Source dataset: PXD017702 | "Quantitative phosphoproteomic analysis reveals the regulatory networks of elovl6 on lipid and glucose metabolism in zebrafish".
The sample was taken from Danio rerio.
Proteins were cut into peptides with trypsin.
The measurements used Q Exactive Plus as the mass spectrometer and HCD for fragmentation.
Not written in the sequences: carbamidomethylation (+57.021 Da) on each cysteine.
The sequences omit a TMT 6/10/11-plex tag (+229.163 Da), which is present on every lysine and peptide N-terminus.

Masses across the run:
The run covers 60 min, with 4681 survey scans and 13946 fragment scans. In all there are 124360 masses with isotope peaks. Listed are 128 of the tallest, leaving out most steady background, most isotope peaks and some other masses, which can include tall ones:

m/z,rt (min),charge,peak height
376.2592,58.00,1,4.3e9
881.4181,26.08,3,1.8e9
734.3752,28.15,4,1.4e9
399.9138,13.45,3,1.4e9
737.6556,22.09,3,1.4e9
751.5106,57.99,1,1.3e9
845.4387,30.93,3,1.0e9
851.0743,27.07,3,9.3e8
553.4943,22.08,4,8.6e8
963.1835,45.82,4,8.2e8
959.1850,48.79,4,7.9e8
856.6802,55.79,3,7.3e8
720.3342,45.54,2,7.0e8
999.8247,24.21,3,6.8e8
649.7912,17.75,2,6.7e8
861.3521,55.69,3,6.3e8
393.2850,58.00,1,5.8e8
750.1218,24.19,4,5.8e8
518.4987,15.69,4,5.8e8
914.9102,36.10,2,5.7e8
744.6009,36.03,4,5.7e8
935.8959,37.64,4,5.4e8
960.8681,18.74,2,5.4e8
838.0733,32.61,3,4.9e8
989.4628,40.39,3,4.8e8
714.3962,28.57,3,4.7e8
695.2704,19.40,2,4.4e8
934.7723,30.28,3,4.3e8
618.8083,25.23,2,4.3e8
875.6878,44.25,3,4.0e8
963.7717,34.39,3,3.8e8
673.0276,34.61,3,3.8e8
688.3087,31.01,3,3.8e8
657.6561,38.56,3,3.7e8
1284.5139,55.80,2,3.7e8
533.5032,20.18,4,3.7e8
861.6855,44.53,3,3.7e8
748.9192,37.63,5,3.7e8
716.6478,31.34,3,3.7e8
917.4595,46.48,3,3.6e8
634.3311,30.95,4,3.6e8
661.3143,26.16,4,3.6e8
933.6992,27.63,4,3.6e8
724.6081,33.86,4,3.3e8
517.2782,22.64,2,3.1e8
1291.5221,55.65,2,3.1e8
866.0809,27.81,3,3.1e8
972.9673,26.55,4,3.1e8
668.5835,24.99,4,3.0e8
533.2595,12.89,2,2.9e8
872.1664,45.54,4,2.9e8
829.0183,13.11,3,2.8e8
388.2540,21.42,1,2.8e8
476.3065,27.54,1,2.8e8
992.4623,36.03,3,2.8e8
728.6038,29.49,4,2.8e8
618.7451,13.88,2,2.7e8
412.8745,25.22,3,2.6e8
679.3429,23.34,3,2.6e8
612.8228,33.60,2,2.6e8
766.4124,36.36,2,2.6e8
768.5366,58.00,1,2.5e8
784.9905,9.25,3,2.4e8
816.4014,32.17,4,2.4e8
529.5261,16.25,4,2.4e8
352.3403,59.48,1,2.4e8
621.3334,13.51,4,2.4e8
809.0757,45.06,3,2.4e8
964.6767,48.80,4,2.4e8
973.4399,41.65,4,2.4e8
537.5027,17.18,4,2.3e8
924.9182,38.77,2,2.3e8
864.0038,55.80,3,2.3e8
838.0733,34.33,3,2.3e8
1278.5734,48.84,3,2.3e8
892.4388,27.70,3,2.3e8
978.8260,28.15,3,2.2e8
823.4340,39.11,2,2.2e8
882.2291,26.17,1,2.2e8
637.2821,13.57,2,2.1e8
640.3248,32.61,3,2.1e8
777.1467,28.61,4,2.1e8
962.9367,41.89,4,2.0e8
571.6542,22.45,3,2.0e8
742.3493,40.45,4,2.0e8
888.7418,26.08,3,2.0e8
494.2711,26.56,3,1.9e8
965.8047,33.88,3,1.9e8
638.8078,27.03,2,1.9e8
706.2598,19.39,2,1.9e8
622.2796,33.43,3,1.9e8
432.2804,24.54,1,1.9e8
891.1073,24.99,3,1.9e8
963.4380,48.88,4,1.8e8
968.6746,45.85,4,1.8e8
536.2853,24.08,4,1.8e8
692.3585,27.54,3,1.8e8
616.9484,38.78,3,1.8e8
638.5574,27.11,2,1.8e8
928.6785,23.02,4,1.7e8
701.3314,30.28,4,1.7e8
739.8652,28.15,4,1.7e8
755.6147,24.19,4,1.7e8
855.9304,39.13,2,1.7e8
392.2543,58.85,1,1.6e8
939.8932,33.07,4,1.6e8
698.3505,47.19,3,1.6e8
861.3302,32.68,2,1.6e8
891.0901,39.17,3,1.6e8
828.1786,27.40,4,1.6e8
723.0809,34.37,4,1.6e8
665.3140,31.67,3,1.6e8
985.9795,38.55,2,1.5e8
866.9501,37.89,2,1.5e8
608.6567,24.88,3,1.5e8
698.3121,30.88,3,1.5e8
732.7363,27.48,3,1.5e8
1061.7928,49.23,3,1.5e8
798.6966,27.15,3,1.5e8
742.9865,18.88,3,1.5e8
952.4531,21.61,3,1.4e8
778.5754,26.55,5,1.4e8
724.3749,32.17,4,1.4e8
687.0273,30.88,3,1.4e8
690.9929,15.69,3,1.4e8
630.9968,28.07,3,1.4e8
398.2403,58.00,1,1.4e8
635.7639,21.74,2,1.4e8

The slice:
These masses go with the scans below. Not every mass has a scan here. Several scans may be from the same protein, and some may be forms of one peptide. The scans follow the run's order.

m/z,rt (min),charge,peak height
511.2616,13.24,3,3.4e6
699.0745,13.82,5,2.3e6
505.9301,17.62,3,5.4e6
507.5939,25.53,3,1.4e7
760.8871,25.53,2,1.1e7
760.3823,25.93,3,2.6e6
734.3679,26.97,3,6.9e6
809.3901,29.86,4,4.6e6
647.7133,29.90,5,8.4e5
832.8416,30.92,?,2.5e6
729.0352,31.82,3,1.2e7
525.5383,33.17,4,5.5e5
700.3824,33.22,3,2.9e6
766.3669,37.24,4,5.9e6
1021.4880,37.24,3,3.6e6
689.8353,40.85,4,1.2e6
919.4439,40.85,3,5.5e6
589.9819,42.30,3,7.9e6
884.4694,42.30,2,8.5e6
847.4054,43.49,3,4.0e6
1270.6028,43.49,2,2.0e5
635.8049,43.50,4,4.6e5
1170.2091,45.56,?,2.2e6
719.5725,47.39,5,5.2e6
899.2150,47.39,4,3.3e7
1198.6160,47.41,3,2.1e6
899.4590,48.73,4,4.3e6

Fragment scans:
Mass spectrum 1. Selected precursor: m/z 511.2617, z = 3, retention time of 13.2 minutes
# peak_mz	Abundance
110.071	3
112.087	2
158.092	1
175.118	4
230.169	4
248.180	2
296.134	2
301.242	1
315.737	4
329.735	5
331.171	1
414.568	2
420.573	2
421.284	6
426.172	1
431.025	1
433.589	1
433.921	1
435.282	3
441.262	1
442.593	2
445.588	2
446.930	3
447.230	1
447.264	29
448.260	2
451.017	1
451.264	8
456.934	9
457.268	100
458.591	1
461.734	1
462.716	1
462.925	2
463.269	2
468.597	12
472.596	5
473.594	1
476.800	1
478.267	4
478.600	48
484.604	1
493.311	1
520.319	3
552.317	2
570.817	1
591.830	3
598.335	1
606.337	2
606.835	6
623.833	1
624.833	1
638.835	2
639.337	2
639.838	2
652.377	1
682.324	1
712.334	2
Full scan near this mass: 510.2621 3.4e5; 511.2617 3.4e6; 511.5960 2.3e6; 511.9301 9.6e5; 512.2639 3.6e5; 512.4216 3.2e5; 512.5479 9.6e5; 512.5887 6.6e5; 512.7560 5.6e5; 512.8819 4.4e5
Fragment ions:
| m/z | ion |
|---|---|
| 175.118 | y1 |
| 329.735 | b2++ |
| 435.282 | b4++ |
| 552.317 | b6++ |
| 158.092 | y1-NH3 |
| 331.171 | y3-H3PO4 |
| 478.600 | prec-H3PO4+++ |
| 112.087 | immonium R-NH3 |
| 230.169 | whole tag |
First choice: AKPNM[Oxidation]SSS[Phospho]R
Estimated probability: 45%
Lower-ranked matches: AKPNM[Oxidation]SS[Phospho]SR (confidence 45%); AKPNM[Oxidation]S[Phospho]SSR (confidence 5%)
Positional isomers that this scan does not fully resolve.
Source protein: Tyrosine-protein phosphatase non-receptor type 11b isoform X1 (ptpn11b, A0AC58IJ70)

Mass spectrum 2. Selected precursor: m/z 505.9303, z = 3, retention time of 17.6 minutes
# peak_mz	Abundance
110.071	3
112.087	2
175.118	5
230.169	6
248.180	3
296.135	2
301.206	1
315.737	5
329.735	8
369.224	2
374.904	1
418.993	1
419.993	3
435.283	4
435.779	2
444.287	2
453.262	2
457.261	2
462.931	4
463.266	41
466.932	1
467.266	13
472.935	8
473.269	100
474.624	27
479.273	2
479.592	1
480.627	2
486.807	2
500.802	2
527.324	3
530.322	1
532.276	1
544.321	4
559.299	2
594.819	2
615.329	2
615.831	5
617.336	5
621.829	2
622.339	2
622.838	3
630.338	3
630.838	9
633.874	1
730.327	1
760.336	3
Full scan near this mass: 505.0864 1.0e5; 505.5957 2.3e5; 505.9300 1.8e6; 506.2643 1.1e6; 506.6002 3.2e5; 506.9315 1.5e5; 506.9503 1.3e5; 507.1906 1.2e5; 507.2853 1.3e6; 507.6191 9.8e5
Fragment ions:
| m/z | ion |
|---|---|
| 175.118 | y1 |
| 301.206 | b1 |
| 329.735 | b2++ |
| 435.283 | b4++ |
| 500.802 | b5++ |
| 544.321 | b6++ |
| 760.336 | y7-H3PO4 |
| 559.299 | y8-H3PO4++ |
| 622.339 | b8-H3PO4++ |
| 473.269 | prec-H3PO4+++ |
| 112.087 | immonium R-NH3 |
| 230.169 | whole tag |
| 622.838 | b8-H3PO4++ isotope |
First choice: AKPNMSSS[Phospho]R
Estimated probability: 50%
Lower-ranked matches: AKPNMSS[Phospho]SR (confidence 35%); AKPNMS[Phospho]SSR (confidence 10%)
Positional isomers that this scan does not fully resolve.
Source protein: Tyrosine-protein phosphatase non-receptor type 11b isoform X1 (ptpn11b, A0AC58IJ70)

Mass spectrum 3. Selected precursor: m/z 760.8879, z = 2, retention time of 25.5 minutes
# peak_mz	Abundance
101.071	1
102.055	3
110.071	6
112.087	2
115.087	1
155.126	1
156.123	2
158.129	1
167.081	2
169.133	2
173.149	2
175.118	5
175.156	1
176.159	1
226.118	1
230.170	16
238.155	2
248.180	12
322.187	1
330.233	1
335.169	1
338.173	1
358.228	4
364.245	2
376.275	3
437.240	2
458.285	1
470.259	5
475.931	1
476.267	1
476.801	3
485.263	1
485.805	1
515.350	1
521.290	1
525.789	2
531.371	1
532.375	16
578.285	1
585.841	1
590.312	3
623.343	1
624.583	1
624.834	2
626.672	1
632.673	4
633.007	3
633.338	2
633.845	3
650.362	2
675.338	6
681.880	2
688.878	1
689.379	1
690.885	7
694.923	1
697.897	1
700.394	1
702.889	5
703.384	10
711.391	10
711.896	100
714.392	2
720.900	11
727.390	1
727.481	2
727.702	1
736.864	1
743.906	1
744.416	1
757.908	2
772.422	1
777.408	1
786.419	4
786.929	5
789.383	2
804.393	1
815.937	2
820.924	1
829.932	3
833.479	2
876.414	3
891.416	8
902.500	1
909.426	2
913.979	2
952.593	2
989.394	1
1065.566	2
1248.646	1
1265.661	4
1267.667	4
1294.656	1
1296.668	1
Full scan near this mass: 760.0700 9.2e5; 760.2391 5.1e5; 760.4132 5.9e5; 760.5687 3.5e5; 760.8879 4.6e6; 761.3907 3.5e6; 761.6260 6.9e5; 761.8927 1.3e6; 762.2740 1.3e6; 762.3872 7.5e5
Fragment ions:
| m/z | ion |
|---|---|
| 175.118 | y1 |
| 532.375 | y2 |
| 833.479 | y4 |
| 358.228 | b1 |
| 521.290 | b2 |
| 989.394 | b5 |
| 515.350 | y2-NH3 |
| 902.500 | y5-H3PO4 |
| 1065.566 | y6-H3PO4 |
| 590.312 | b3-H3PO4 |
| 891.416 | b5-H3PO4 |
| 624.834 | b6-H3PO4++ |
| 330.233 | a1 |
| 711.896 | prec-H3PO4++ |
| 101.071 | immonium Q |
| 112.087 | immonium R-NH3 |
| 230.170 | whole tag |
First choice: QYS[Phospho]WDKR
Estimated probability: 99%
Source protein: Protein XRP2 (rp2, F1QC45)

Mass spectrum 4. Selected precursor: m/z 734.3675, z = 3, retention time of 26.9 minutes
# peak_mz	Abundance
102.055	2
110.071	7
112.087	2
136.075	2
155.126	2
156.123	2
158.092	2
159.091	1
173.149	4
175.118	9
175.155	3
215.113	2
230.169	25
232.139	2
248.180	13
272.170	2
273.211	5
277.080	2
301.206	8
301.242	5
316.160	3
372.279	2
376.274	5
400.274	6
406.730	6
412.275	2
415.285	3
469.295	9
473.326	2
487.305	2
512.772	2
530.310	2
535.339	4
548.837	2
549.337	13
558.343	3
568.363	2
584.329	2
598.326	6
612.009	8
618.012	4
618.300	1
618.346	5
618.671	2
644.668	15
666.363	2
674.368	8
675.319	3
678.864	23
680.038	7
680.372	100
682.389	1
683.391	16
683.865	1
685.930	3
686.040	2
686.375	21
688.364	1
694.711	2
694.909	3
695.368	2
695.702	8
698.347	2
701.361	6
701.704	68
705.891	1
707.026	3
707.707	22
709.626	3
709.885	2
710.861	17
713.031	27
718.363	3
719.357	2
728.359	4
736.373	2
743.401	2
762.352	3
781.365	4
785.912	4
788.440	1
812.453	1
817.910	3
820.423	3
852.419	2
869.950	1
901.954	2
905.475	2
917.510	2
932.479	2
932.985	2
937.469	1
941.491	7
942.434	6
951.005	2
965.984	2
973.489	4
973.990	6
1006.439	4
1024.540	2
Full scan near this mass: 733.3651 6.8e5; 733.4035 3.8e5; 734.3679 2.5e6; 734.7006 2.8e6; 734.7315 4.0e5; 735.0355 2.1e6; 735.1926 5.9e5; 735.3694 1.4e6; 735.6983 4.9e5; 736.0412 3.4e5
Fragment ions:
| m/z | ion |
|---|---|
| 175.118 | y1 |
| 232.139 | y2 |
| 618.300 | y6 |
| 675.319 | y7 |
| 762.352 | y8 |
| 1006.439 | y10 |
| 710.861 | y12++ |
| 817.910 | y14++ |
| 301.206 | b1 |
| 400.274 | b2 |
| 781.365 | b5 |
| 598.326 | b7++ |
| 158.092 | y1-NH3 |
| 215.113 | y2-NH3 |
| 316.160 | y3-NH3 |
| 678.864 | y12-CH4SO++ |
| 785.912 | y14-CH4SO++ |
| 852.419 | y15-H3PO4++ |
| 901.954 | y16-H3PO4++ |
| 942.434 | y16-NH3++ |
| 469.295 | b3-H3PO4 |
| 568.363 | b4-H3PO4 |
| 683.391 | b5-H3PO4 |
| 549.337 | b7-H3PO4++ |
| 743.401 | b11-H3PO4++ |
| 273.211 | a1 |
| 372.279 | a2 |
| 701.704 | prec-H3PO4+++ |
| 713.031 | prec-CH4SO+++ |
| 728.359 | prec-H2O+++ |
| 530.310 | int(DGK) |
| 112.087 | immonium R-NH3 |
| 230.169 | whole tag |
First choice: AVS[Phospho]VDGKPM[Oxidation]SGPGMTGR
Estimated probability: 99%
Source protein: Nuclear receptor coactivator 3 (ncoa3, A0A8M9QDK0)

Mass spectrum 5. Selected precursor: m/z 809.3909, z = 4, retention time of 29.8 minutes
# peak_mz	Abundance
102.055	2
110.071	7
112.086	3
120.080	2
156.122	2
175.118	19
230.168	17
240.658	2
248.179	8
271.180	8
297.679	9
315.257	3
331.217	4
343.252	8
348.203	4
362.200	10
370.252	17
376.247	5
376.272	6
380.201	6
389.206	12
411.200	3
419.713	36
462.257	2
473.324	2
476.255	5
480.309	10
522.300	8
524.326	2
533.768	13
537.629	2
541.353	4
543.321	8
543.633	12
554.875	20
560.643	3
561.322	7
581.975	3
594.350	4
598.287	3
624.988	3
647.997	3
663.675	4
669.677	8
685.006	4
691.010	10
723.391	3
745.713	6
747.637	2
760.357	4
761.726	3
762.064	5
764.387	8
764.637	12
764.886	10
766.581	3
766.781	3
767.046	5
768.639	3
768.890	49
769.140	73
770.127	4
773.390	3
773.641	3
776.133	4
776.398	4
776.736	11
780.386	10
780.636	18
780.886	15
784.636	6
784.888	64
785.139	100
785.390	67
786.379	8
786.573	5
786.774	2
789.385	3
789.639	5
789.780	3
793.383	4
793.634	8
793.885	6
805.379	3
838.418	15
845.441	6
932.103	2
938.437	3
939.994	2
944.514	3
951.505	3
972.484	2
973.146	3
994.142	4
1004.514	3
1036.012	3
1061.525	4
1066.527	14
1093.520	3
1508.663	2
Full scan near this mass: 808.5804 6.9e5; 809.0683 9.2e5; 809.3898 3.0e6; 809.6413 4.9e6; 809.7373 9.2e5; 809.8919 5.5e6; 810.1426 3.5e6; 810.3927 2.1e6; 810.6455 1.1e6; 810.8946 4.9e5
Fragment ions:
| m/z | ion |
|---|---|
| 175.118 | y1 |
| 331.217 | y2 |
| 541.353 | y4 |
| 271.180 | y4++ |
| 376.247 | y6++ |
| 554.875 | y7++ |
| 370.252 | y7+++ |
| 543.633 | y11+++ |
| 581.975 | y12+++ |
| 624.988 | y13+++ |
| 343.252 | b1 |
| 480.309 | b2 |
| 240.658 | b2++ |
| 594.350 | b3 |
| 297.679 | b3++ |
| 723.391 | b4 |
| 362.200 | b4++ |
| 838.418 | b5 |
| 419.713 | b5++ |
| 951.505 | b6 |
| 476.255 | b6++ |
| 1066.527 | b7 |
| 533.768 | b7++ |
| 598.287 | b8++ |
| 524.326 | y4-NH3 |
| 1036.012 | y15-H3PO4++ |
| 1093.520 | y16-H3PO4++ |
| 411.200 | b5-NH3++ |
| 1508.663 | b11-H3PO4 |
| 315.257 | a1 |
| 784.888 | prec-H3PO4++++ |
| 793.383 | prec-CH4SO++++ |
| 102.055 | immonium E |
| 110.071 | immonium H |
| 112.086 | immonium R-NH3 |
| 230.168 | whole tag |
| 785.139 | prec-H3PO4++++ isotope |
| 785.390 | prec-H3PO4++++ 2nd isotope |
| 793.634 | prec-CH4SO++++ isotope |
| 793.885 | prec-CH4SO++++ 2nd isotope |
First choice: LHNEDLDES[Phospho]EDEM[Oxidation]EDKPIPIRR
Estimated probability: 99%
Source protein: Arf-GAP with SH3 domain, ANK repeat and PH domain-containing protein 2b isoform X1 (asap2b, A0AC58I3M9)

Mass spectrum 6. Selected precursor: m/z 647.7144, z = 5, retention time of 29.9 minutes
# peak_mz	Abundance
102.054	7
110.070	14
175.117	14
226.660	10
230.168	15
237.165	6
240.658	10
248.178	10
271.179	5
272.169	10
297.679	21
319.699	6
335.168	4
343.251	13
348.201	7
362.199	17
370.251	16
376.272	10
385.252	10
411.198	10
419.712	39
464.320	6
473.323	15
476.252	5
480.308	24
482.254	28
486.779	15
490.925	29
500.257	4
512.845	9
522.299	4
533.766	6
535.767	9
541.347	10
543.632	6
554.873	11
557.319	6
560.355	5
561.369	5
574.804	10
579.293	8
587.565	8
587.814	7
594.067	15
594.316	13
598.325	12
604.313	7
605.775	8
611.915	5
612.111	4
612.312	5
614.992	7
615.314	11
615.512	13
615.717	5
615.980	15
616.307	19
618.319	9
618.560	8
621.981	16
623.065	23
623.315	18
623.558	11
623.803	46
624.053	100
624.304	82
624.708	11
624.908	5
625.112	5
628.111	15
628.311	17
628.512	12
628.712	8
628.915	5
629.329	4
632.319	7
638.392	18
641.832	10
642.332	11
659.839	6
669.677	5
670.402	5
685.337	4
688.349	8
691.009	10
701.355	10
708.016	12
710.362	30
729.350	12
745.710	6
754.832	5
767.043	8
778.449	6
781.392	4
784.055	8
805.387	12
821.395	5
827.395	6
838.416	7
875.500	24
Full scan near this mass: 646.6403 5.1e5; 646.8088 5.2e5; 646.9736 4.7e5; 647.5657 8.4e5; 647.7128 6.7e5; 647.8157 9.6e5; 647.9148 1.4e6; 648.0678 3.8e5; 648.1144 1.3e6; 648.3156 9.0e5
The same neutral mass as scan 5, at another charge and at about the same time. Shared peaks include scan 5's b6++, b7++, y1, y4, y4++, y7++, y7+++ and y11+++.
Fragment ions:
| m/z | ion |
|---|---|
| 175.117 | y1 |
| 541.347 | y4 |
| 271.179 | y4++ |
| 554.873 | y7++ |
| 370.251 | y7+++ |
| 543.632 | y11+++ |
| 343.251 | b1 |
| 480.308 | b2 |
| 240.658 | b2++ |
| 297.679 | b3++ |
| 362.199 | b4++ |
| 838.416 | b5 |
| 419.712 | b5++ |
| 476.252 | b6++ |
| 533.766 | b7++ |
| 821.395 | b5-NH3 |
| 411.198 | b5-NH3++ |
| 754.832 | b11-H3PO4++ |
| 628.111 | prec-H3PO4^5 |
| 102.054 | immonium E |
| 110.070 | immonium H |
| 230.168 | whole tag |
| 628.311 | prec-H3PO4^5 isotope |
| 628.512 | prec-H3PO4^5 2nd isotope |
| 628.712 | prec-H3PO4^5 3rd isotope |
First choice: LHNEDLDES[Phospho]EDEM[Oxidation]EDKPIPIRR
Estimated probability: 99%
Source protein: Arf-GAP with SH3 domain, ANK repeat and PH domain-containing protein 2b isoform X1 (asap2b, A0AC58I3M9)

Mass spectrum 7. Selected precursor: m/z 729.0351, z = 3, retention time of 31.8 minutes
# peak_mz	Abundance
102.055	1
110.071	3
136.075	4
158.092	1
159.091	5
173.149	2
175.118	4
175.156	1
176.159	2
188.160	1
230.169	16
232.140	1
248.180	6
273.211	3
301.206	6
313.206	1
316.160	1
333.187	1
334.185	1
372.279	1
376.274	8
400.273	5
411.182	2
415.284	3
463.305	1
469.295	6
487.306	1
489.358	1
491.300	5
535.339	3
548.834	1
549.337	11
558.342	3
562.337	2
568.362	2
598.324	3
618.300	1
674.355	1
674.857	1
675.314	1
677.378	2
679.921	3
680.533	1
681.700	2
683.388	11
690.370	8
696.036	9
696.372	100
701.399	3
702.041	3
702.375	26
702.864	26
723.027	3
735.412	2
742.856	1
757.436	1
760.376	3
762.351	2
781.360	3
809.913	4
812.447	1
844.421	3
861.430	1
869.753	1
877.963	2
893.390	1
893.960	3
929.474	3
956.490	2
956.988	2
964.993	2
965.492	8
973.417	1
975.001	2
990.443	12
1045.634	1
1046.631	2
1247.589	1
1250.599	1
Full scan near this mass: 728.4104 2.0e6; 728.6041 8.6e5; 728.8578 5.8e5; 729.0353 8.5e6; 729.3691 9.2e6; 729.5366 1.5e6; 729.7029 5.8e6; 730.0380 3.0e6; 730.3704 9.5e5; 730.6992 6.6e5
Relative to scan 4, the neutral mass is about 16.00 Da lighter. Recurring here: that scan's b2, b5, b7++, y1, y2, y6, y7 and y8. Shifted by that mass, divided by the ion's charge: scan 4's y10 to 990.443, y12++ to 702.864, y14++ to 809.913.
Fragment ions:
| m/z | ion |
|---|---|
| 175.118 | y1 |
| 232.140 | y2 |
| 333.187 | y3 |
| 618.300 | y6 |
| 675.314 | y7 |
| 762.351 | y8 |
| 893.390 | y9 |
| 990.443 | y10 |
| 674.355 | y11++ |
| 702.864 | y12++ |
| 760.376 | y13++ |
| 809.913 | y14++ |
| 301.206 | b1 |
| 400.273 | b2 |
| 781.360 | b5 |
| 598.324 | b7++ |
| 861.430 | b13++ |
| 158.092 | y1-NH3 |
| 316.160 | y3-NH3 |
| 973.417 | y10-NH3 |
| 844.421 | y15-H3PO4++ |
| 893.960 | y16-H3PO4++ |
| 469.295 | b3-H3PO4 |
| 568.362 | b4-H3PO4 |
| 683.388 | b5-H3PO4 |
| 549.337 | b7-H3PO4++ |
| 735.412 | b11-H3PO4++ |
| 812.447 | b13-H3PO4++ |
| 877.963 | b14-H3PO4++ |
| 273.211 | a1 |
| 372.279 | a2 |
| 696.372 | prec-H3PO4+++ |
| 723.027 | prec-H2O+++ |
| 415.284 | int(GK) |
| 230.169 | whole tag |
| 674.857 | y11++ isotope |
First choice: AVS[Phospho]VDGKPMSGPGMTGR
Estimated probability: 99%
Source protein: Nuclear receptor coactivator 3 (ncoa3, A0A8M9QDK0)

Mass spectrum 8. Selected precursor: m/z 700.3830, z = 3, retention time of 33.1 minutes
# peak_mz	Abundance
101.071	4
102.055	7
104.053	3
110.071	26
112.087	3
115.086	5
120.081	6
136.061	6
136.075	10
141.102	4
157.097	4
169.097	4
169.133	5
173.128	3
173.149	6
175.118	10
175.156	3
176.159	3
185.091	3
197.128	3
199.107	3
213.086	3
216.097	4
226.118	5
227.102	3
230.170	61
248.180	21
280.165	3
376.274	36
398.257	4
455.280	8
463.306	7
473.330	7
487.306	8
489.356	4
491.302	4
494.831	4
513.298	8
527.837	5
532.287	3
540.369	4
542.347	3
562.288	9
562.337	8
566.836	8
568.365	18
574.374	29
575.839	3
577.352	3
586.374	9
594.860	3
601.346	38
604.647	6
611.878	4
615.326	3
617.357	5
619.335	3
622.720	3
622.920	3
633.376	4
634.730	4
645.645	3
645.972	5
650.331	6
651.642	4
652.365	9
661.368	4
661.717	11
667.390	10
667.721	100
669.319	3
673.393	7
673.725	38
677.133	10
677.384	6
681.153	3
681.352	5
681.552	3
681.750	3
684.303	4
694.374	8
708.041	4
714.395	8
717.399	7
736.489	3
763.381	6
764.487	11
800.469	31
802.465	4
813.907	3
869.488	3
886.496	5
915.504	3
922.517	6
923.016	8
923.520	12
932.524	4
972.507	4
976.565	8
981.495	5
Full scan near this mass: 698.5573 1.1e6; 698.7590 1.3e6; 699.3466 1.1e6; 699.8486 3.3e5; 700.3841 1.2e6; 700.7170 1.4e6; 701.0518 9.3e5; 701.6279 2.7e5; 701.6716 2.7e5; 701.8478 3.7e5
Fragment ions:
| m/z | ion |
|---|---|
| 376.274 | y1 |
| 574.374 | y3 |
| 800.469 | y5 |
| 562.288 | y7++ |
| 398.257 | b2 |
| 455.280 | b3 |
| 568.365 | b4 |
| 764.487 | b6 |
| 976.565 | b8 |
| 566.836 | b9++ |
| 650.331 | b10++ |
| 763.381 | b12++ |
| 869.488 | y6-H3PO4 |
| 513.298 | y7-H3PO4++ |
| 619.335 | y9-H3PO4++ |
| 717.399 | y11-H3PO4++ |
| 601.346 | b10-H3PO4++ |
| 714.395 | b12-H3PO4++ |
| 540.369 | a4 |
| 736.489 | a6 |
| 667.721 | prec-H3PO4+++ |
| 694.374 | prec-H2O+++ |
| 169.133 | int(PV-CO) |
| 185.091 | int(PD-CO) |
| 197.128 | int(PV) |
| 199.107 | int(PT) |
| 213.086 | int(PD) |
| 227.102 | int(PE) |
| 102.055 | immonium E |
| 112.087 | immonium R-NH3 |
| 230.170 | whole tag |
First choice: PAGLPVPDRS[Phospho]PEPTK
Estimated probability: 98%
Source protein: Peptidyl-prolyl cis-trans isomerase (ppil4, A5PM92)

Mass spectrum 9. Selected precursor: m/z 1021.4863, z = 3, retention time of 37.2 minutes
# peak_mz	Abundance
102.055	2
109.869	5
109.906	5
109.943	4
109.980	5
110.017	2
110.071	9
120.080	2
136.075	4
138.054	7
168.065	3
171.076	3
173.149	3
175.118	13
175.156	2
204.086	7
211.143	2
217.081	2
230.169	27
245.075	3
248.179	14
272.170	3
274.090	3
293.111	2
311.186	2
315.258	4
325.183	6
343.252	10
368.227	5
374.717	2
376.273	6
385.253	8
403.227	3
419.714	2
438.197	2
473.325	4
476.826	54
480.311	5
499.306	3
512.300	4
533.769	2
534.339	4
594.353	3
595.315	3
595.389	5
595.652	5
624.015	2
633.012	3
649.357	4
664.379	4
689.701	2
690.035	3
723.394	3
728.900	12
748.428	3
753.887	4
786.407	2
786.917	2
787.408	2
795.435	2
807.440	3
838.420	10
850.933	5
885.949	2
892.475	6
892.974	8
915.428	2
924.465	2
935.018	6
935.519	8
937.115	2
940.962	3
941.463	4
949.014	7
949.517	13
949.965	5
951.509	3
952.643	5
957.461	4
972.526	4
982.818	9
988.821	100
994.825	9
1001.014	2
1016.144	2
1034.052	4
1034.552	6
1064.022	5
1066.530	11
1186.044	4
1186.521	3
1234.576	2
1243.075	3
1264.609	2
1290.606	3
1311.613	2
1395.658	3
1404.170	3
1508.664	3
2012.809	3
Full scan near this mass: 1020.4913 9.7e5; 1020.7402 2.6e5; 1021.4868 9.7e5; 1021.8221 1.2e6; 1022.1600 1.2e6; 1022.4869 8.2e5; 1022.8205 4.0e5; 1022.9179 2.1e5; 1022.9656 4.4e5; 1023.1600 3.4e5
Against scan 5, the neutral mass is about 172.10 Da lighter. Shared peaks include scan 5's b3, b4, b5, b5++, b6, b7, b7++ and y1.
Fragment ions:
| m/z | ion |
|---|---|
| 175.118 | y1 |
| 385.253 | y3 |
| 595.389 | y5 |
| 952.643 | y6 |
| 476.826 | y6++ |
| 534.339 | y7++ |
| 664.379 | y9++ |
| 728.900 | y10++ |
| 786.407 | y11++ |
| 850.933 | y12++ |
| 343.252 | b1 |
| 480.311 | b2 |
| 594.353 | b3 |
| 723.394 | b4 |
| 838.420 | b5 |
| 419.714 | b5++ |
| 951.509 | b6 |
| 1066.530 | b7 |
| 533.769 | b7++ |
| 368.227 | y3-NH3 |
| 949.965 | y14-H3PO4++ |
| 1064.022 | y16-H3PO4++ |
| 1186.044 | y18-H3PO4++ |
| 1243.075 | y19-H3PO4++ |
| 1311.613 | y20-H3PO4++ |
| 1508.664 | b11-H3PO4 |
| 2012.809 | b15-H3PO4 |
| 1290.606 | b18-H3PO4++ |
| 315.258 | a1 |
| 988.821 | prec-H3PO4+++ |
| 211.143 | int(PI) |
| 217.081 | int(ED-CO) |
| 245.075 | int(ED) |
| 102.055 | immonium E |
| 110.071 | immonium H |
| 230.169 | whole tag |
First choice: LHNEDLDES[Phospho]EDEMEDKPIPIR
Estimated probability: 99%
Source protein: Arf-GAP with SH3 domain, ANK repeat and PH domain-containing protein 2b isoform X1 (asap2b, A0AC58I3M9)

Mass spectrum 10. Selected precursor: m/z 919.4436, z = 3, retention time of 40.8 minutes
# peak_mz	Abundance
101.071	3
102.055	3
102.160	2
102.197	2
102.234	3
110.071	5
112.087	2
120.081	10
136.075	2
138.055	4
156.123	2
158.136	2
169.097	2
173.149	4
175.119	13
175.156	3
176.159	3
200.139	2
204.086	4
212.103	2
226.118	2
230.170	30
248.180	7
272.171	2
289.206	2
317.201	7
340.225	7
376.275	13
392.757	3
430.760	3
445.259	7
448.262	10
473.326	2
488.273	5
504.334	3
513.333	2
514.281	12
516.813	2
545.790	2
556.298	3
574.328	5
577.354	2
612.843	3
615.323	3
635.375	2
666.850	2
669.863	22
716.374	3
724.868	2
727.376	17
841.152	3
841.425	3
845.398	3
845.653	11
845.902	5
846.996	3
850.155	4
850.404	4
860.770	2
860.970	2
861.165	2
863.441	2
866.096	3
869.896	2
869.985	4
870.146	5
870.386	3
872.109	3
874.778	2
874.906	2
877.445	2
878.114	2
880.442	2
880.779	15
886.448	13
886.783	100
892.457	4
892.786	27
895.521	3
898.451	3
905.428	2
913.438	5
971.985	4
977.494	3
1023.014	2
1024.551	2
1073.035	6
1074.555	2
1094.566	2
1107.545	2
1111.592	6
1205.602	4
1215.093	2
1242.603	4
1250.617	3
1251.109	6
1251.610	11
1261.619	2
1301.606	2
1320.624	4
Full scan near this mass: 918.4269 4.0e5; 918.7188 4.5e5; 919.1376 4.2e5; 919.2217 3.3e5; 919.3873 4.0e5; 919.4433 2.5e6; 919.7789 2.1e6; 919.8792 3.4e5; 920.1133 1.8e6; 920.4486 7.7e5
Fragment ions:
| m/z | ion |
|---|---|
| 175.119 | y1 |
| 340.225 | y3++ |
| 895.521 | y5 |
| 448.262 | y5++ |
| 1024.551 | y6 |
| 1111.592 | y7 |
| 556.298 | y7++ |
| 612.843 | y8++ |
| 669.863 | y9++ |
| 727.376 | y10++ |
| 841.425 | y12++ |
| 898.451 | y13++ |
| 971.985 | y14++ |
| 1073.035 | y16++ |
| 317.201 | b1 |
| 445.259 | b2 |
| 1094.566 | y7-NH3 |
| 1107.545 | y17-H3PO4++ |
| 514.281 | b3-H3PO4 |
| 615.323 | b4-H3PO4 |
| 716.374 | b5-H3PO4 |
| 863.441 | b6-H3PO4 |
| 977.494 | b7-H3PO4 |
| 1205.602 | b9-H3PO4 |
| 1320.624 | b10-H3PO4 |
| 289.206 | a1 |
| 886.783 | prec-H3PO4+++ |
| 913.438 | prec-H2O+++ |
| 101.071 | immonium Q |
| 102.055 | immonium E |
| 112.087 | immonium R-NH3 |
| 120.081 | immonium F |
| 230.170 | whole tag |
First choice: SQS[Phospho]TTFNLDDNLSESEFKR
Estimated probability: 95%
Source protein: Liprin-beta-1b (ppfibp1b, Q1LUM4)

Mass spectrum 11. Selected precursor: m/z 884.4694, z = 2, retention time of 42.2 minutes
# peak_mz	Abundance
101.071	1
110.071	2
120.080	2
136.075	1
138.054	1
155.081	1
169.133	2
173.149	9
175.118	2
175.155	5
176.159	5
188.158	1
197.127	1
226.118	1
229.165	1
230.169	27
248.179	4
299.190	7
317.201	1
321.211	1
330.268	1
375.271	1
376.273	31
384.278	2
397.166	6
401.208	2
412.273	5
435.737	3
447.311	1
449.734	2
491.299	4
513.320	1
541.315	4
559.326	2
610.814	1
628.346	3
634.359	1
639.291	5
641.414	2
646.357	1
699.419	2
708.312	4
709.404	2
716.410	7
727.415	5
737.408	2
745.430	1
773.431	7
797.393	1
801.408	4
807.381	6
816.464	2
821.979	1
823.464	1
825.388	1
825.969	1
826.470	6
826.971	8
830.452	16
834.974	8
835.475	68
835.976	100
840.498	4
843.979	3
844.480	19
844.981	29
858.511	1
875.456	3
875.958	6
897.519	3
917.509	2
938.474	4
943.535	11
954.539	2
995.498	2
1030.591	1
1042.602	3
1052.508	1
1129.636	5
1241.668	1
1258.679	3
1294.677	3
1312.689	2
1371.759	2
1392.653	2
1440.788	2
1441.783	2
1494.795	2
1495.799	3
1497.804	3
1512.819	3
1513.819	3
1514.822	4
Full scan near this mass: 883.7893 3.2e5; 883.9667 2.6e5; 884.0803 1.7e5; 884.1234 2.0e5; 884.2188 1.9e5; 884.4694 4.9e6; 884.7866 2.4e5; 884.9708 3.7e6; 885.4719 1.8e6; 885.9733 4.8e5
Fragment ions:
| m/z | ion |
|---|---|
| 376.273 | y1 |
| 491.299 | y2 |
| 716.410 | y4 |
| 773.431 | y5 |
| 830.452 | y6 |
| 943.535 | y7 |
| 1042.602 | y8 |
| 1129.636 | y9 |
| 1258.679 | y10 |
| 1371.759 | y11 |
| 397.166 | b1 |
| 639.291 | b3 |
| 825.388 | b5 |
| 938.474 | b6 |
| 995.498 | b7 |
| 1052.508 | b8 |
| 1392.653 | b11 |
| 412.273 | b2-H3PO4 |
| 541.315 | b3-H3PO4 |
| 628.346 | b4-H3PO4 |
| 708.312 | b4-H2O |
| 727.415 | b5-H3PO4 |
| 807.381 | b5-H2O |
| 840.498 | b6-H3PO4 |
| 897.519 | b7-H3PO4 |
| 954.539 | b8-H3PO4 |
| 1294.677 | b11-H3PO4 |
| 797.393 | a5 |
| 835.475 | prec-H3PO4++ |
| 875.456 | prec-H2O++ |
| 875.958 | prec-NH3++ |
| 155.081 | int(GP) |
| 226.118 | int(PQ) |
| 101.071 | immonium Q |
| 230.169 | whole tag |
| 835.976 | prec-H3PO4++ isotope |
First choice: S[Phospho]LESVLGGPQDK
Estimated probability: 99%
Source protein: Non-receptor tyrosine-protein kinase TNK1 isoform X1 (tnk1, A0A8M2BJK0)

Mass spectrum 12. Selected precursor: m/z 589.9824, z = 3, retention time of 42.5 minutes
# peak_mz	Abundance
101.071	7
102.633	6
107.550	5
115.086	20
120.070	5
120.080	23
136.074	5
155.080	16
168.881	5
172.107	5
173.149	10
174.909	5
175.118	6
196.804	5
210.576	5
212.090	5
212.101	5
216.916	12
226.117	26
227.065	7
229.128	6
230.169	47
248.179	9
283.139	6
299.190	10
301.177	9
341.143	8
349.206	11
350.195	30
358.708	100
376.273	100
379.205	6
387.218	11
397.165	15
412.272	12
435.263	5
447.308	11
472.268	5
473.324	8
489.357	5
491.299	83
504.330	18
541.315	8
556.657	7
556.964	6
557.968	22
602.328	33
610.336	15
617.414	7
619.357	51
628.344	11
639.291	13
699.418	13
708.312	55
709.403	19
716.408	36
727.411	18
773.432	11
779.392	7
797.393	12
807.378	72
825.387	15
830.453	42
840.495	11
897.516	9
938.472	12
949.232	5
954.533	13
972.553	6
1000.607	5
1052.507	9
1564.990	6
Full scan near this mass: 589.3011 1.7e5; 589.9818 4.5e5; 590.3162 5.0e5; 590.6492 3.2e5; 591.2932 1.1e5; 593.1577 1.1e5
Same neutral mass as scan 11, at another charge and at about the same time. Shared peaks include scan 11's b5, b6, b8, y1, y2, y4, y5 and y6.
Fragment ions:
| m/z | ion |
|---|---|
| 376.273 | y1 |
| 491.299 | y2 |
| 619.357 | y3 |
| 716.408 | y4 |
| 358.708 | y4++ |
| 773.432 | y5 |
| 387.218 | y5++ |
| 830.453 | y6 |
| 472.268 | y7++ |
| 397.165 | b1 |
| 639.291 | b3 |
| 825.387 | b5 |
| 938.472 | b6 |
| 1052.507 | b8 |
| 602.328 | y3-NH3 |
| 301.177 | y3-H2O++ |
| 350.195 | y4-NH3++ |
| 412.272 | b2-H3PO4 |
| 541.315 | b3-H3PO4 |
| 628.344 | b4-H3PO4 |
| 708.312 | b4-H2O |
| 727.411 | b5-H3PO4 |
| 807.378 | b5-H2O |
| 840.495 | b6-H3PO4 |
| 897.516 | b7-H3PO4 |
| 954.533 | b8-H3PO4 |
| 797.393 | a5 |
| 155.080 | int(GP) |
| 212.101 | int(GGP) |
| 226.117 | int(PQ) |
| 283.139 | int(GPQ) |
| 341.143 | int(PQD) |
| 101.071 | immonium Q |
| 230.169 | whole tag |
First choice: S[Phospho]LESVLGGPQDK
Estimated probability: 99%
Source protein: Non-receptor tyrosine-protein kinase TNK1 isoform X1 (tnk1, A0A8M2BJK0)

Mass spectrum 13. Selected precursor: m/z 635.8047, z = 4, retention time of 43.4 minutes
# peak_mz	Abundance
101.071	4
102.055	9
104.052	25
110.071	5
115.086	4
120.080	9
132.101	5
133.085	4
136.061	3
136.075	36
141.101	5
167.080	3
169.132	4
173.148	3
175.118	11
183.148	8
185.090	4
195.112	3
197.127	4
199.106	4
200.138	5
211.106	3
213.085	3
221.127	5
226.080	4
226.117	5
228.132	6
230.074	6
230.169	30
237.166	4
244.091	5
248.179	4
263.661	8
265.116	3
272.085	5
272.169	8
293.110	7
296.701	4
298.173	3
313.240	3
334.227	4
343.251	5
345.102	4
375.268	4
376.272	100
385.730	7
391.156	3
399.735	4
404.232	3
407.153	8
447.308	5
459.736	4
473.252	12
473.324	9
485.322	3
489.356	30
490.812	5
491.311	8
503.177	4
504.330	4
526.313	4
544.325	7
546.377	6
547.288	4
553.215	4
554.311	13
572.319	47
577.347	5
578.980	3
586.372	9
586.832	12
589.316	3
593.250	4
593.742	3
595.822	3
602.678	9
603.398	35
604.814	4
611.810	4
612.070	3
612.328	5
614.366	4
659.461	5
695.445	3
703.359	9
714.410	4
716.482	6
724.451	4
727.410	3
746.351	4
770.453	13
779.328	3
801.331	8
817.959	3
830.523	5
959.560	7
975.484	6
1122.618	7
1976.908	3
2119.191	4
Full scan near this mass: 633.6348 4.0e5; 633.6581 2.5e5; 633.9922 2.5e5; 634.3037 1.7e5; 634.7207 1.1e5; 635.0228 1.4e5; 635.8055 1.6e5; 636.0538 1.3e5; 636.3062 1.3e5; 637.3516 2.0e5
Fragment ions:
| m/z | ion |
|---|---|
| 376.272 | y1 |
| 489.356 | y2 |
| 603.398 | y3 |
| 716.482 | y4 |
| 830.523 | y5 |
| 959.560 | y6 |
| 1122.618 | y7 |
| 404.232 | b2 |
| 801.331 | b5 |
| 586.372 | y3-NH3 |
| 473.252 | b3-H3PO4 |
| 553.215 | b3-H2O |
| 572.319 | b4-H3PO4 |
| 703.359 | b5-H3PO4 |
| 200.138 | int(NL-CO) |
| 226.080 | int(EN-H2O) |
| 228.132 | int(NL) |
| 230.074 | int(ND) |
| 244.091 | int(EN) |
| 265.116 | int(YE-CO) |
| 293.110 | int(YE) |
| 345.102 | int(NDD) |
| 407.153 | int(YEN) |
| 102.055 | immonium E |
| 104.052 | immonium M |
| 136.075 | immonium Y |
| 230.169 | whole tag |
First choice: SSS[Phospho]VMNDDSSVYENLNIK
Estimated probability: 90%
Source protein: Tyrosine-protein phosphatase non-receptor type 11b isoform X1 (ptpn11b, A0AC58IJ70)

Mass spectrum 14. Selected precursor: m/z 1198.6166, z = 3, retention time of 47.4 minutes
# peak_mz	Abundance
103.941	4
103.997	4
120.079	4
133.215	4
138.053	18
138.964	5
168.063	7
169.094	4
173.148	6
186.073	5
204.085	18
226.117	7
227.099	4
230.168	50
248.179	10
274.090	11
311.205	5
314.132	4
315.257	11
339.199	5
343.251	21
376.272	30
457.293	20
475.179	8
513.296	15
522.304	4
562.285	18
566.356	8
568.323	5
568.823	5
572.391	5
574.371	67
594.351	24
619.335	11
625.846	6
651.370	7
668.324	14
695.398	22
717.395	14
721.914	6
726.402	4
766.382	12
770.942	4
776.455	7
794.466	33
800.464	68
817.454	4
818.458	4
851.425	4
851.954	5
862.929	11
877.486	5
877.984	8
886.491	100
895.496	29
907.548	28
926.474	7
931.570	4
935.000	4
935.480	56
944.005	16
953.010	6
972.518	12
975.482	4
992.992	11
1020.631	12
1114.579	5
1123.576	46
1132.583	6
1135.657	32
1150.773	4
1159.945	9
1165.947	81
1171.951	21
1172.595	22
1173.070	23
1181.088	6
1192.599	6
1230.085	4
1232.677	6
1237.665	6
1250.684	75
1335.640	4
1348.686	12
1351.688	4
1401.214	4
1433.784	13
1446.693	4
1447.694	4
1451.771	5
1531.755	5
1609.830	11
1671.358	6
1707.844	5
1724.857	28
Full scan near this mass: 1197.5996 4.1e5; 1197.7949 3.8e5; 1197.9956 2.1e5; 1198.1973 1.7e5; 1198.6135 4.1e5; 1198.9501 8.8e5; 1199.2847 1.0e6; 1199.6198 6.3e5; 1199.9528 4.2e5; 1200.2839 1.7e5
Compared with scan 8, the neutral mass is about 1494.70 Da heavier. Shared peaks include that scan's y1, y3, y5 and y7++.
Fragment ions:
| m/z | ion |
|---|---|
| 376.272 | y1 |
| 574.371 | y3 |
| 800.464 | y5 |
| 562.285 | y7++ |
| 1335.640 | y9 |
| 668.324 | y9++ |
| 1531.755 | y11 |
| 766.382 | y11++ |
| 935.480 | y15++ |
| 992.992 | y16++ |
| 1230.085 | y20++ |
| 343.251 | b1 |
| 457.293 | b2 |
| 594.351 | b3 |
| 695.398 | b4 |
| 794.466 | b5 |
| 907.548 | b6 |
| 1020.631 | b7 |
| 1135.657 | b8 |
| 1250.684 | b9 |
| 625.846 | b9++ |
| 1609.830 | b12 |
| 1724.857 | b13 |
| 862.929 | b13++ |
| 975.482 | b16++ |
| 513.296 | y7-H3PO4++ |
| 1237.665 | y9-H3PO4 |
| 619.335 | y9-H3PO4++ |
| 1433.784 | y11-H3PO4 |
| 717.395 | y11-H3PO4++ |
| 886.491 | y15-H3PO4++ |
| 926.474 | y15-H2O++ |
| 944.005 | y16-H3PO4++ |
| 1181.088 | y20-H3PO4++ |
| 1351.688 | y23-H3PO4++ |
| 1401.214 | y24-H3PO4++ |
| 339.199 | b4-H2O++ |
| 776.455 | b5-H2O |
| 1232.677 | b9-H2O |
| 1348.686 | b23-H3PO4++ |
| 315.257 | a1 |
| 566.356 | a3 |
| 1165.947 | prec-H3PO4+++ |
| 1192.599 | prec-H2O+++ |
| 169.094 | int(PA) |
| 226.117 | int(PAG) |
| 227.099 | int(PE) |
| 475.179 | int(DDPF) |
| 120.079 | immonium F |
| 230.168 | whole tag |
First choice: INHTVILDDPFDDPAGLPVPDRS[Phospho]PEPTK
Estimated probability: 99%
Source protein: Peptidyl-prolyl cis-trans isomerase (ppil4, A5PM92)

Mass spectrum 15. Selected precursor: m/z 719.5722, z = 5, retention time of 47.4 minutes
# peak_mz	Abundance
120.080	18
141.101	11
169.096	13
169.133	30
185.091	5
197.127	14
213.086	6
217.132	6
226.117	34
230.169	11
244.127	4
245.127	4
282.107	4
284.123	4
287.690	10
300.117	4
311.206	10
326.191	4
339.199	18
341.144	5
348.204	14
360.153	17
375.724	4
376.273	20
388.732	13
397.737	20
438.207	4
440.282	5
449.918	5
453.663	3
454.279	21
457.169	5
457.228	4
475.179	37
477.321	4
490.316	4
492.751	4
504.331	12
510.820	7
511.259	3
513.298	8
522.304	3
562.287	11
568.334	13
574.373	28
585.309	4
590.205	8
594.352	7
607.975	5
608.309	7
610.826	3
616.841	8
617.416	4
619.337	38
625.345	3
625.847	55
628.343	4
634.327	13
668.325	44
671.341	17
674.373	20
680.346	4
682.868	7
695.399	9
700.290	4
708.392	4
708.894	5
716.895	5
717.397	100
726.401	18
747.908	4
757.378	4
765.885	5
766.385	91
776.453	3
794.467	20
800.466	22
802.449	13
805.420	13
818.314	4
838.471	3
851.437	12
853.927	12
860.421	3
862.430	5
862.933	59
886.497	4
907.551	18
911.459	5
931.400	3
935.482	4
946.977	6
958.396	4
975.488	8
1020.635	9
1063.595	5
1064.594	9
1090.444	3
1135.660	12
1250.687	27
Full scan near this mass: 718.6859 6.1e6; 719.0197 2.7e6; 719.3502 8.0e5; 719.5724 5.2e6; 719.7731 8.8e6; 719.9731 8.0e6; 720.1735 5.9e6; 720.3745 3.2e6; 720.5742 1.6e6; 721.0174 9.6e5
Same neutral mass as scan 14, in a different charge state and at about the same time. Recurring here: that scan's b16++, y1, y3, y5, y7++, y9++, y11++ and y15++.
Fragment ions:
| m/z | ion |
|---|---|
| 376.273 | y1 |
| 477.321 | y2 |
| 574.373 | y3 |
| 287.690 | y3++ |
| 800.466 | y5 |
| 562.287 | y7++ |
| 668.325 | y9++ |
| 766.385 | y11++ |
| 511.259 | y11+++ |
| 851.437 | y13++ |
| 935.482 | y15++ |
| 594.352 | b3 |
| 695.399 | b4 |
| 348.204 | b4++ |
| 794.467 | b5 |
| 397.737 | b5++ |
| 907.551 | b6 |
| 454.279 | b6++ |
| 1020.635 | b7 |
| 510.820 | b7++ |
| 1135.660 | b8 |
| 568.334 | b8++ |
| 1250.687 | b9 |
| 625.847 | b9++ |
| 674.373 | b10++ |
| 747.908 | b11++ |
| 805.420 | b12++ |
| 862.933 | b13++ |
| 911.459 | b14++ |
| 946.977 | b15++ |
| 975.488 | b16++ |
| 513.298 | y7-H3PO4++ |
| 619.337 | y9-H3PO4++ |
| 717.397 | y11-H3PO4++ |
| 757.378 | y11-H2O++ |
| 802.449 | y13-H3PO4++ |
| 886.497 | y15-H3PO4++ |
| 339.199 | b4-H2O++ |
| 776.453 | b5-H2O |
| 388.732 | b5-H2O++ |
| 616.841 | b9-H2O++ |
| 853.927 | b13-H2O++ |
| 141.101 | int(PA-CO) |
| 169.096 | int(PA) |
| 169.133 | int(PV-CO) |
| 185.091 | int(DP-CO) |
| 197.127 | int(PV) |
| 213.086 | int(DP) |
| 217.132 | int(PF-CO) |
| 226.117 | int(PAG) |
| 245.127 | int(PF) |
| 284.123 | int(DPA) |
| 341.144 | int(DPAG) |
| 360.153 | int(DPF) |
| 457.228 | int(ILDD) |
| 475.179 | int(DDPF) |
| 120.080 | immonium F |
| 230.169 | whole tag |
First choice: INHTVILDDPFDDPAGLPVPDRS[Phospho]PEPTK
Estimated probability: 99%
Source protein: Peptidyl-prolyl cis-trans isomerase (ppil4, A5PM92)

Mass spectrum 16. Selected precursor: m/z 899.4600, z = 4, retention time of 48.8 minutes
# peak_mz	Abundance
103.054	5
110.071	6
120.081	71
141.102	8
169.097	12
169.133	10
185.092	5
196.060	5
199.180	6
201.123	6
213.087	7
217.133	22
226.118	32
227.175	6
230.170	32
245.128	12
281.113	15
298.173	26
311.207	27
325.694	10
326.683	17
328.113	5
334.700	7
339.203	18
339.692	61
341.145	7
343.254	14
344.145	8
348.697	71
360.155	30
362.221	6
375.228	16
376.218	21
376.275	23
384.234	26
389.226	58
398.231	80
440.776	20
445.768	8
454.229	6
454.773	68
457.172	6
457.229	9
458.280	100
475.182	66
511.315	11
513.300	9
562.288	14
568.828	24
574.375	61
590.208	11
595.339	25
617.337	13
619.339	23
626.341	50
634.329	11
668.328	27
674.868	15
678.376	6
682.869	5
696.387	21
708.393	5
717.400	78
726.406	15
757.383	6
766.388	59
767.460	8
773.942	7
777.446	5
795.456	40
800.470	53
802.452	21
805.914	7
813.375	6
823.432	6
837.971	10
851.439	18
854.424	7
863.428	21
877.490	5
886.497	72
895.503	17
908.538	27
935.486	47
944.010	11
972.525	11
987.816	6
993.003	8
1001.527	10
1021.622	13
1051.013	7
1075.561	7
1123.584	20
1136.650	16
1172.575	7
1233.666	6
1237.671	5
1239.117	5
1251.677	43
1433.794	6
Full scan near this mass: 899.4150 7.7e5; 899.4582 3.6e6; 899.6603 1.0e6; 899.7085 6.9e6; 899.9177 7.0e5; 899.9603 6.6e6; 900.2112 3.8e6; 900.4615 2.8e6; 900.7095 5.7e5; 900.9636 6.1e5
Relative to scan 14, the neutral mass is about 0.98 Da heavier. Shared peaks include scan 14's y1, y3, y5, y7++, y9++, y11++, y15++ and y16++. Moved by the same mass: that scan's b2 to 458.280, b3 to 595.339, b4 to 696.387, b5 to 795.456, b6 to 908.538.
Fragment ions:
| m/z | ion |
|---|---|
| 376.275 | y1 |
| 574.375 | y3 |
| 800.470 | y5 |
| 562.288 | y7++ |
| 668.328 | y9++ |
| 766.388 | y11++ |
| 851.439 | y13++ |
| 935.486 | y15++ |
| 993.003 | y16++ |
| 1172.575 | y19++ |
| 343.254 | b1 |
| 458.280 | b2 |
| 595.339 | b3 |
| 298.173 | b3++ |
| 696.387 | b4 |
| 348.697 | b4++ |
| 795.456 | b5 |
| 398.231 | b5++ |
| 908.538 | b6 |
| 454.773 | b6++ |
| 1021.622 | b7 |
| 511.315 | b7++ |
| 1136.650 | b8 |
| 568.828 | b8++ |
| 1251.677 | b9 |
| 626.341 | b9++ |
| 674.868 | b10++ |
| 805.914 | b12++ |
| 863.428 | b13++ |
| 513.300 | y7-H3PO4++ |
| 1237.671 | y9-H3PO4 |
| 619.339 | y9-H3PO4++ |
| 1433.794 | y11-H3PO4 |
| 717.400 | y11-H3PO4++ |
| 757.383 | y11-H2O++ |
| 773.942 | y12-H3PO4++ |
| 802.452 | y13-H3PO4++ |
| 837.971 | y14-H3PO4++ |
| 886.497 | y15-H3PO4++ |
| 944.010 | y16-H3PO4++ |
| 1001.527 | y17-H3PO4++ |
| 678.376 | b4-H2O |
| 339.692 | b4-H2O++ |
| 777.446 | b5-H2O |
| 389.226 | b5-H2O++ |
| 445.768 | b6-H2O++ |
| 1233.666 | b9-H2O |
| 617.337 | b9-H2O++ |
| 854.424 | b13-H2O++ |
| 767.460 | a5 |
| 141.102 | int(PA-CO) |
| 169.097 | int(PA) |
| 185.092 | int(DP-CO) |
| 199.180 | int(IL-CO) |
| 201.123 | int(TV) |
| 213.087 | int(DP) |
| 217.133 | int(PF-CO) |
| 226.118 | int(PAG) |
| 227.175 | int(IL) |
| 245.128 | int(PF) |
| 328.113 | int(DDP) |
| 339.203 | int(PAGL) |
| 341.145 | int(DPAG) |
| 344.145 | int(LDD) |
| 360.155 | int(DPF) |
| 457.229 | int(ILDD) |
| 475.182 | int(DDPF) |
| 110.071 | immonium H |
| 120.081 | immonium F |
| 230.170 | whole tag |
First choice: IN[Deamidated]HTVILDDPFDDPAGLPVPDRS[Phospho]PEPTK
Estimated probability: 90%
Source protein: Peptidyl-prolyl cis-trans isomerase (ppil4, A5PM92)

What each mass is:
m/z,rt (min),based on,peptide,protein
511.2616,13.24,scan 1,AKPNM[Oxidation]SSS[Phospho]R (site uncertain),ptpn11b
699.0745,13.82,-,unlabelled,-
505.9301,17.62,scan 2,AKPNMSSS[Phospho]R (site uncertain),ptpn11b
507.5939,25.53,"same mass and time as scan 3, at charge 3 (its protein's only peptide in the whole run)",QYS[Phospho]WDKR,rp2 (rests on one peptide)
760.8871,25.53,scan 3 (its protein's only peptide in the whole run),QYS[Phospho]WDKR,rp2 (rests on one peptide)
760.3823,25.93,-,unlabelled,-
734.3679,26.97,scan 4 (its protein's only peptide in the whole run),AVS[Phospho]VDGKPM[Oxidation]SGPGMTGR,ncoa3 (rests on one peptide)
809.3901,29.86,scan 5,LHNEDLDES[Phospho]EDEM[Oxidation]EDKPIPIRR,asap2b
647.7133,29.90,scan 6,LHNEDLDES[Phospho]EDEM[Oxidation]EDKPIPIRR,asap2b
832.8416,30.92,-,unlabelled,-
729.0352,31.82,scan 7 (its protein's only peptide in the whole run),AVS[Phospho]VDGKPMSGPGMTGR,ncoa3 (rests on one peptide)
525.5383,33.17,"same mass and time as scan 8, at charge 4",PAGLPVPDRS[Phospho]PEPTK,ppil4
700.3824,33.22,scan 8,PAGLPVPDRS[Phospho]PEPTK,ppil4
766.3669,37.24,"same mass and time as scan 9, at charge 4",LHNEDLDES[Phospho]EDEMEDKPIPIR,asap2b
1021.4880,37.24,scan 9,LHNEDLDES[Phospho]EDEMEDKPIPIR,asap2b
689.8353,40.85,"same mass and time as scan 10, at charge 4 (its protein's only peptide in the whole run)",SQS[Phospho]TTFNLDDNLSESEFKR,ppfibp1b (rests on one peptide)
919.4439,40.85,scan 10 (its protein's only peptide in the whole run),SQS[Phospho]TTFNLDDNLSESEFKR,ppfibp1b (rests on one peptide)
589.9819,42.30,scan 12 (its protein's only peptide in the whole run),S[Phospho]LESVLGGPQDK,tnk1 (rests on one peptide)
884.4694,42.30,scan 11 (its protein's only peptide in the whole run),S[Phospho]LESVLGGPQDK,tnk1 (rests on one peptide)
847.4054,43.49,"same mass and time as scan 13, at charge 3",SSS[Phospho]VMNDDSSVYENLNIK,ptpn11b
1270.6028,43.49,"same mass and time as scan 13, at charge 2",SSS[Phospho]VMNDDSSVYENLNIK,ptpn11b
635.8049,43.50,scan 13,SSS[Phospho]VMNDDSSVYENLNIK,ptpn11b
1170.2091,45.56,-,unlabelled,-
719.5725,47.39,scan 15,INHTVILDDPFDDPAGLPVPDRS[Phospho]PEPTK,ppil4
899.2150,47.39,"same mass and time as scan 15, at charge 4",INHTVILDDPFDDPAGLPVPDRS[Phospho]PEPTK,ppil4
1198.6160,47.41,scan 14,INHTVILDDPFDDPAGLPVPDRS[Phospho]PEPTK,ppil4
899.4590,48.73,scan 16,IN[Deamidated]HTVILDDPFDDPAGLPVPDRS[Phospho]PEPTK,ppil4

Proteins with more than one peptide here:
- Scans 1, 2 and 13: 2 peptides of Tyrosine-protein phosphatase non-receptor type 11b isoform X1 (ptpn11b, A0AC58IJ70). These scans cover residues 554-580 of its 592 residues.
- Scans 5, 6 and 9: 2 peptides of Arf-GAP with SH3 domain, ANK repeat and PH domain-containing protein 2b isoform X1 (asap2b, A0AC58I3M9). These scans cover residues 729-750 of its 1061 residues.
- Scans 8, 14, 15 and 16: 2 peptides of Peptidyl-prolyl cis-trans isomerase (ppil4, A5PM92). These scans cover residues 156-183 of its 454 residues.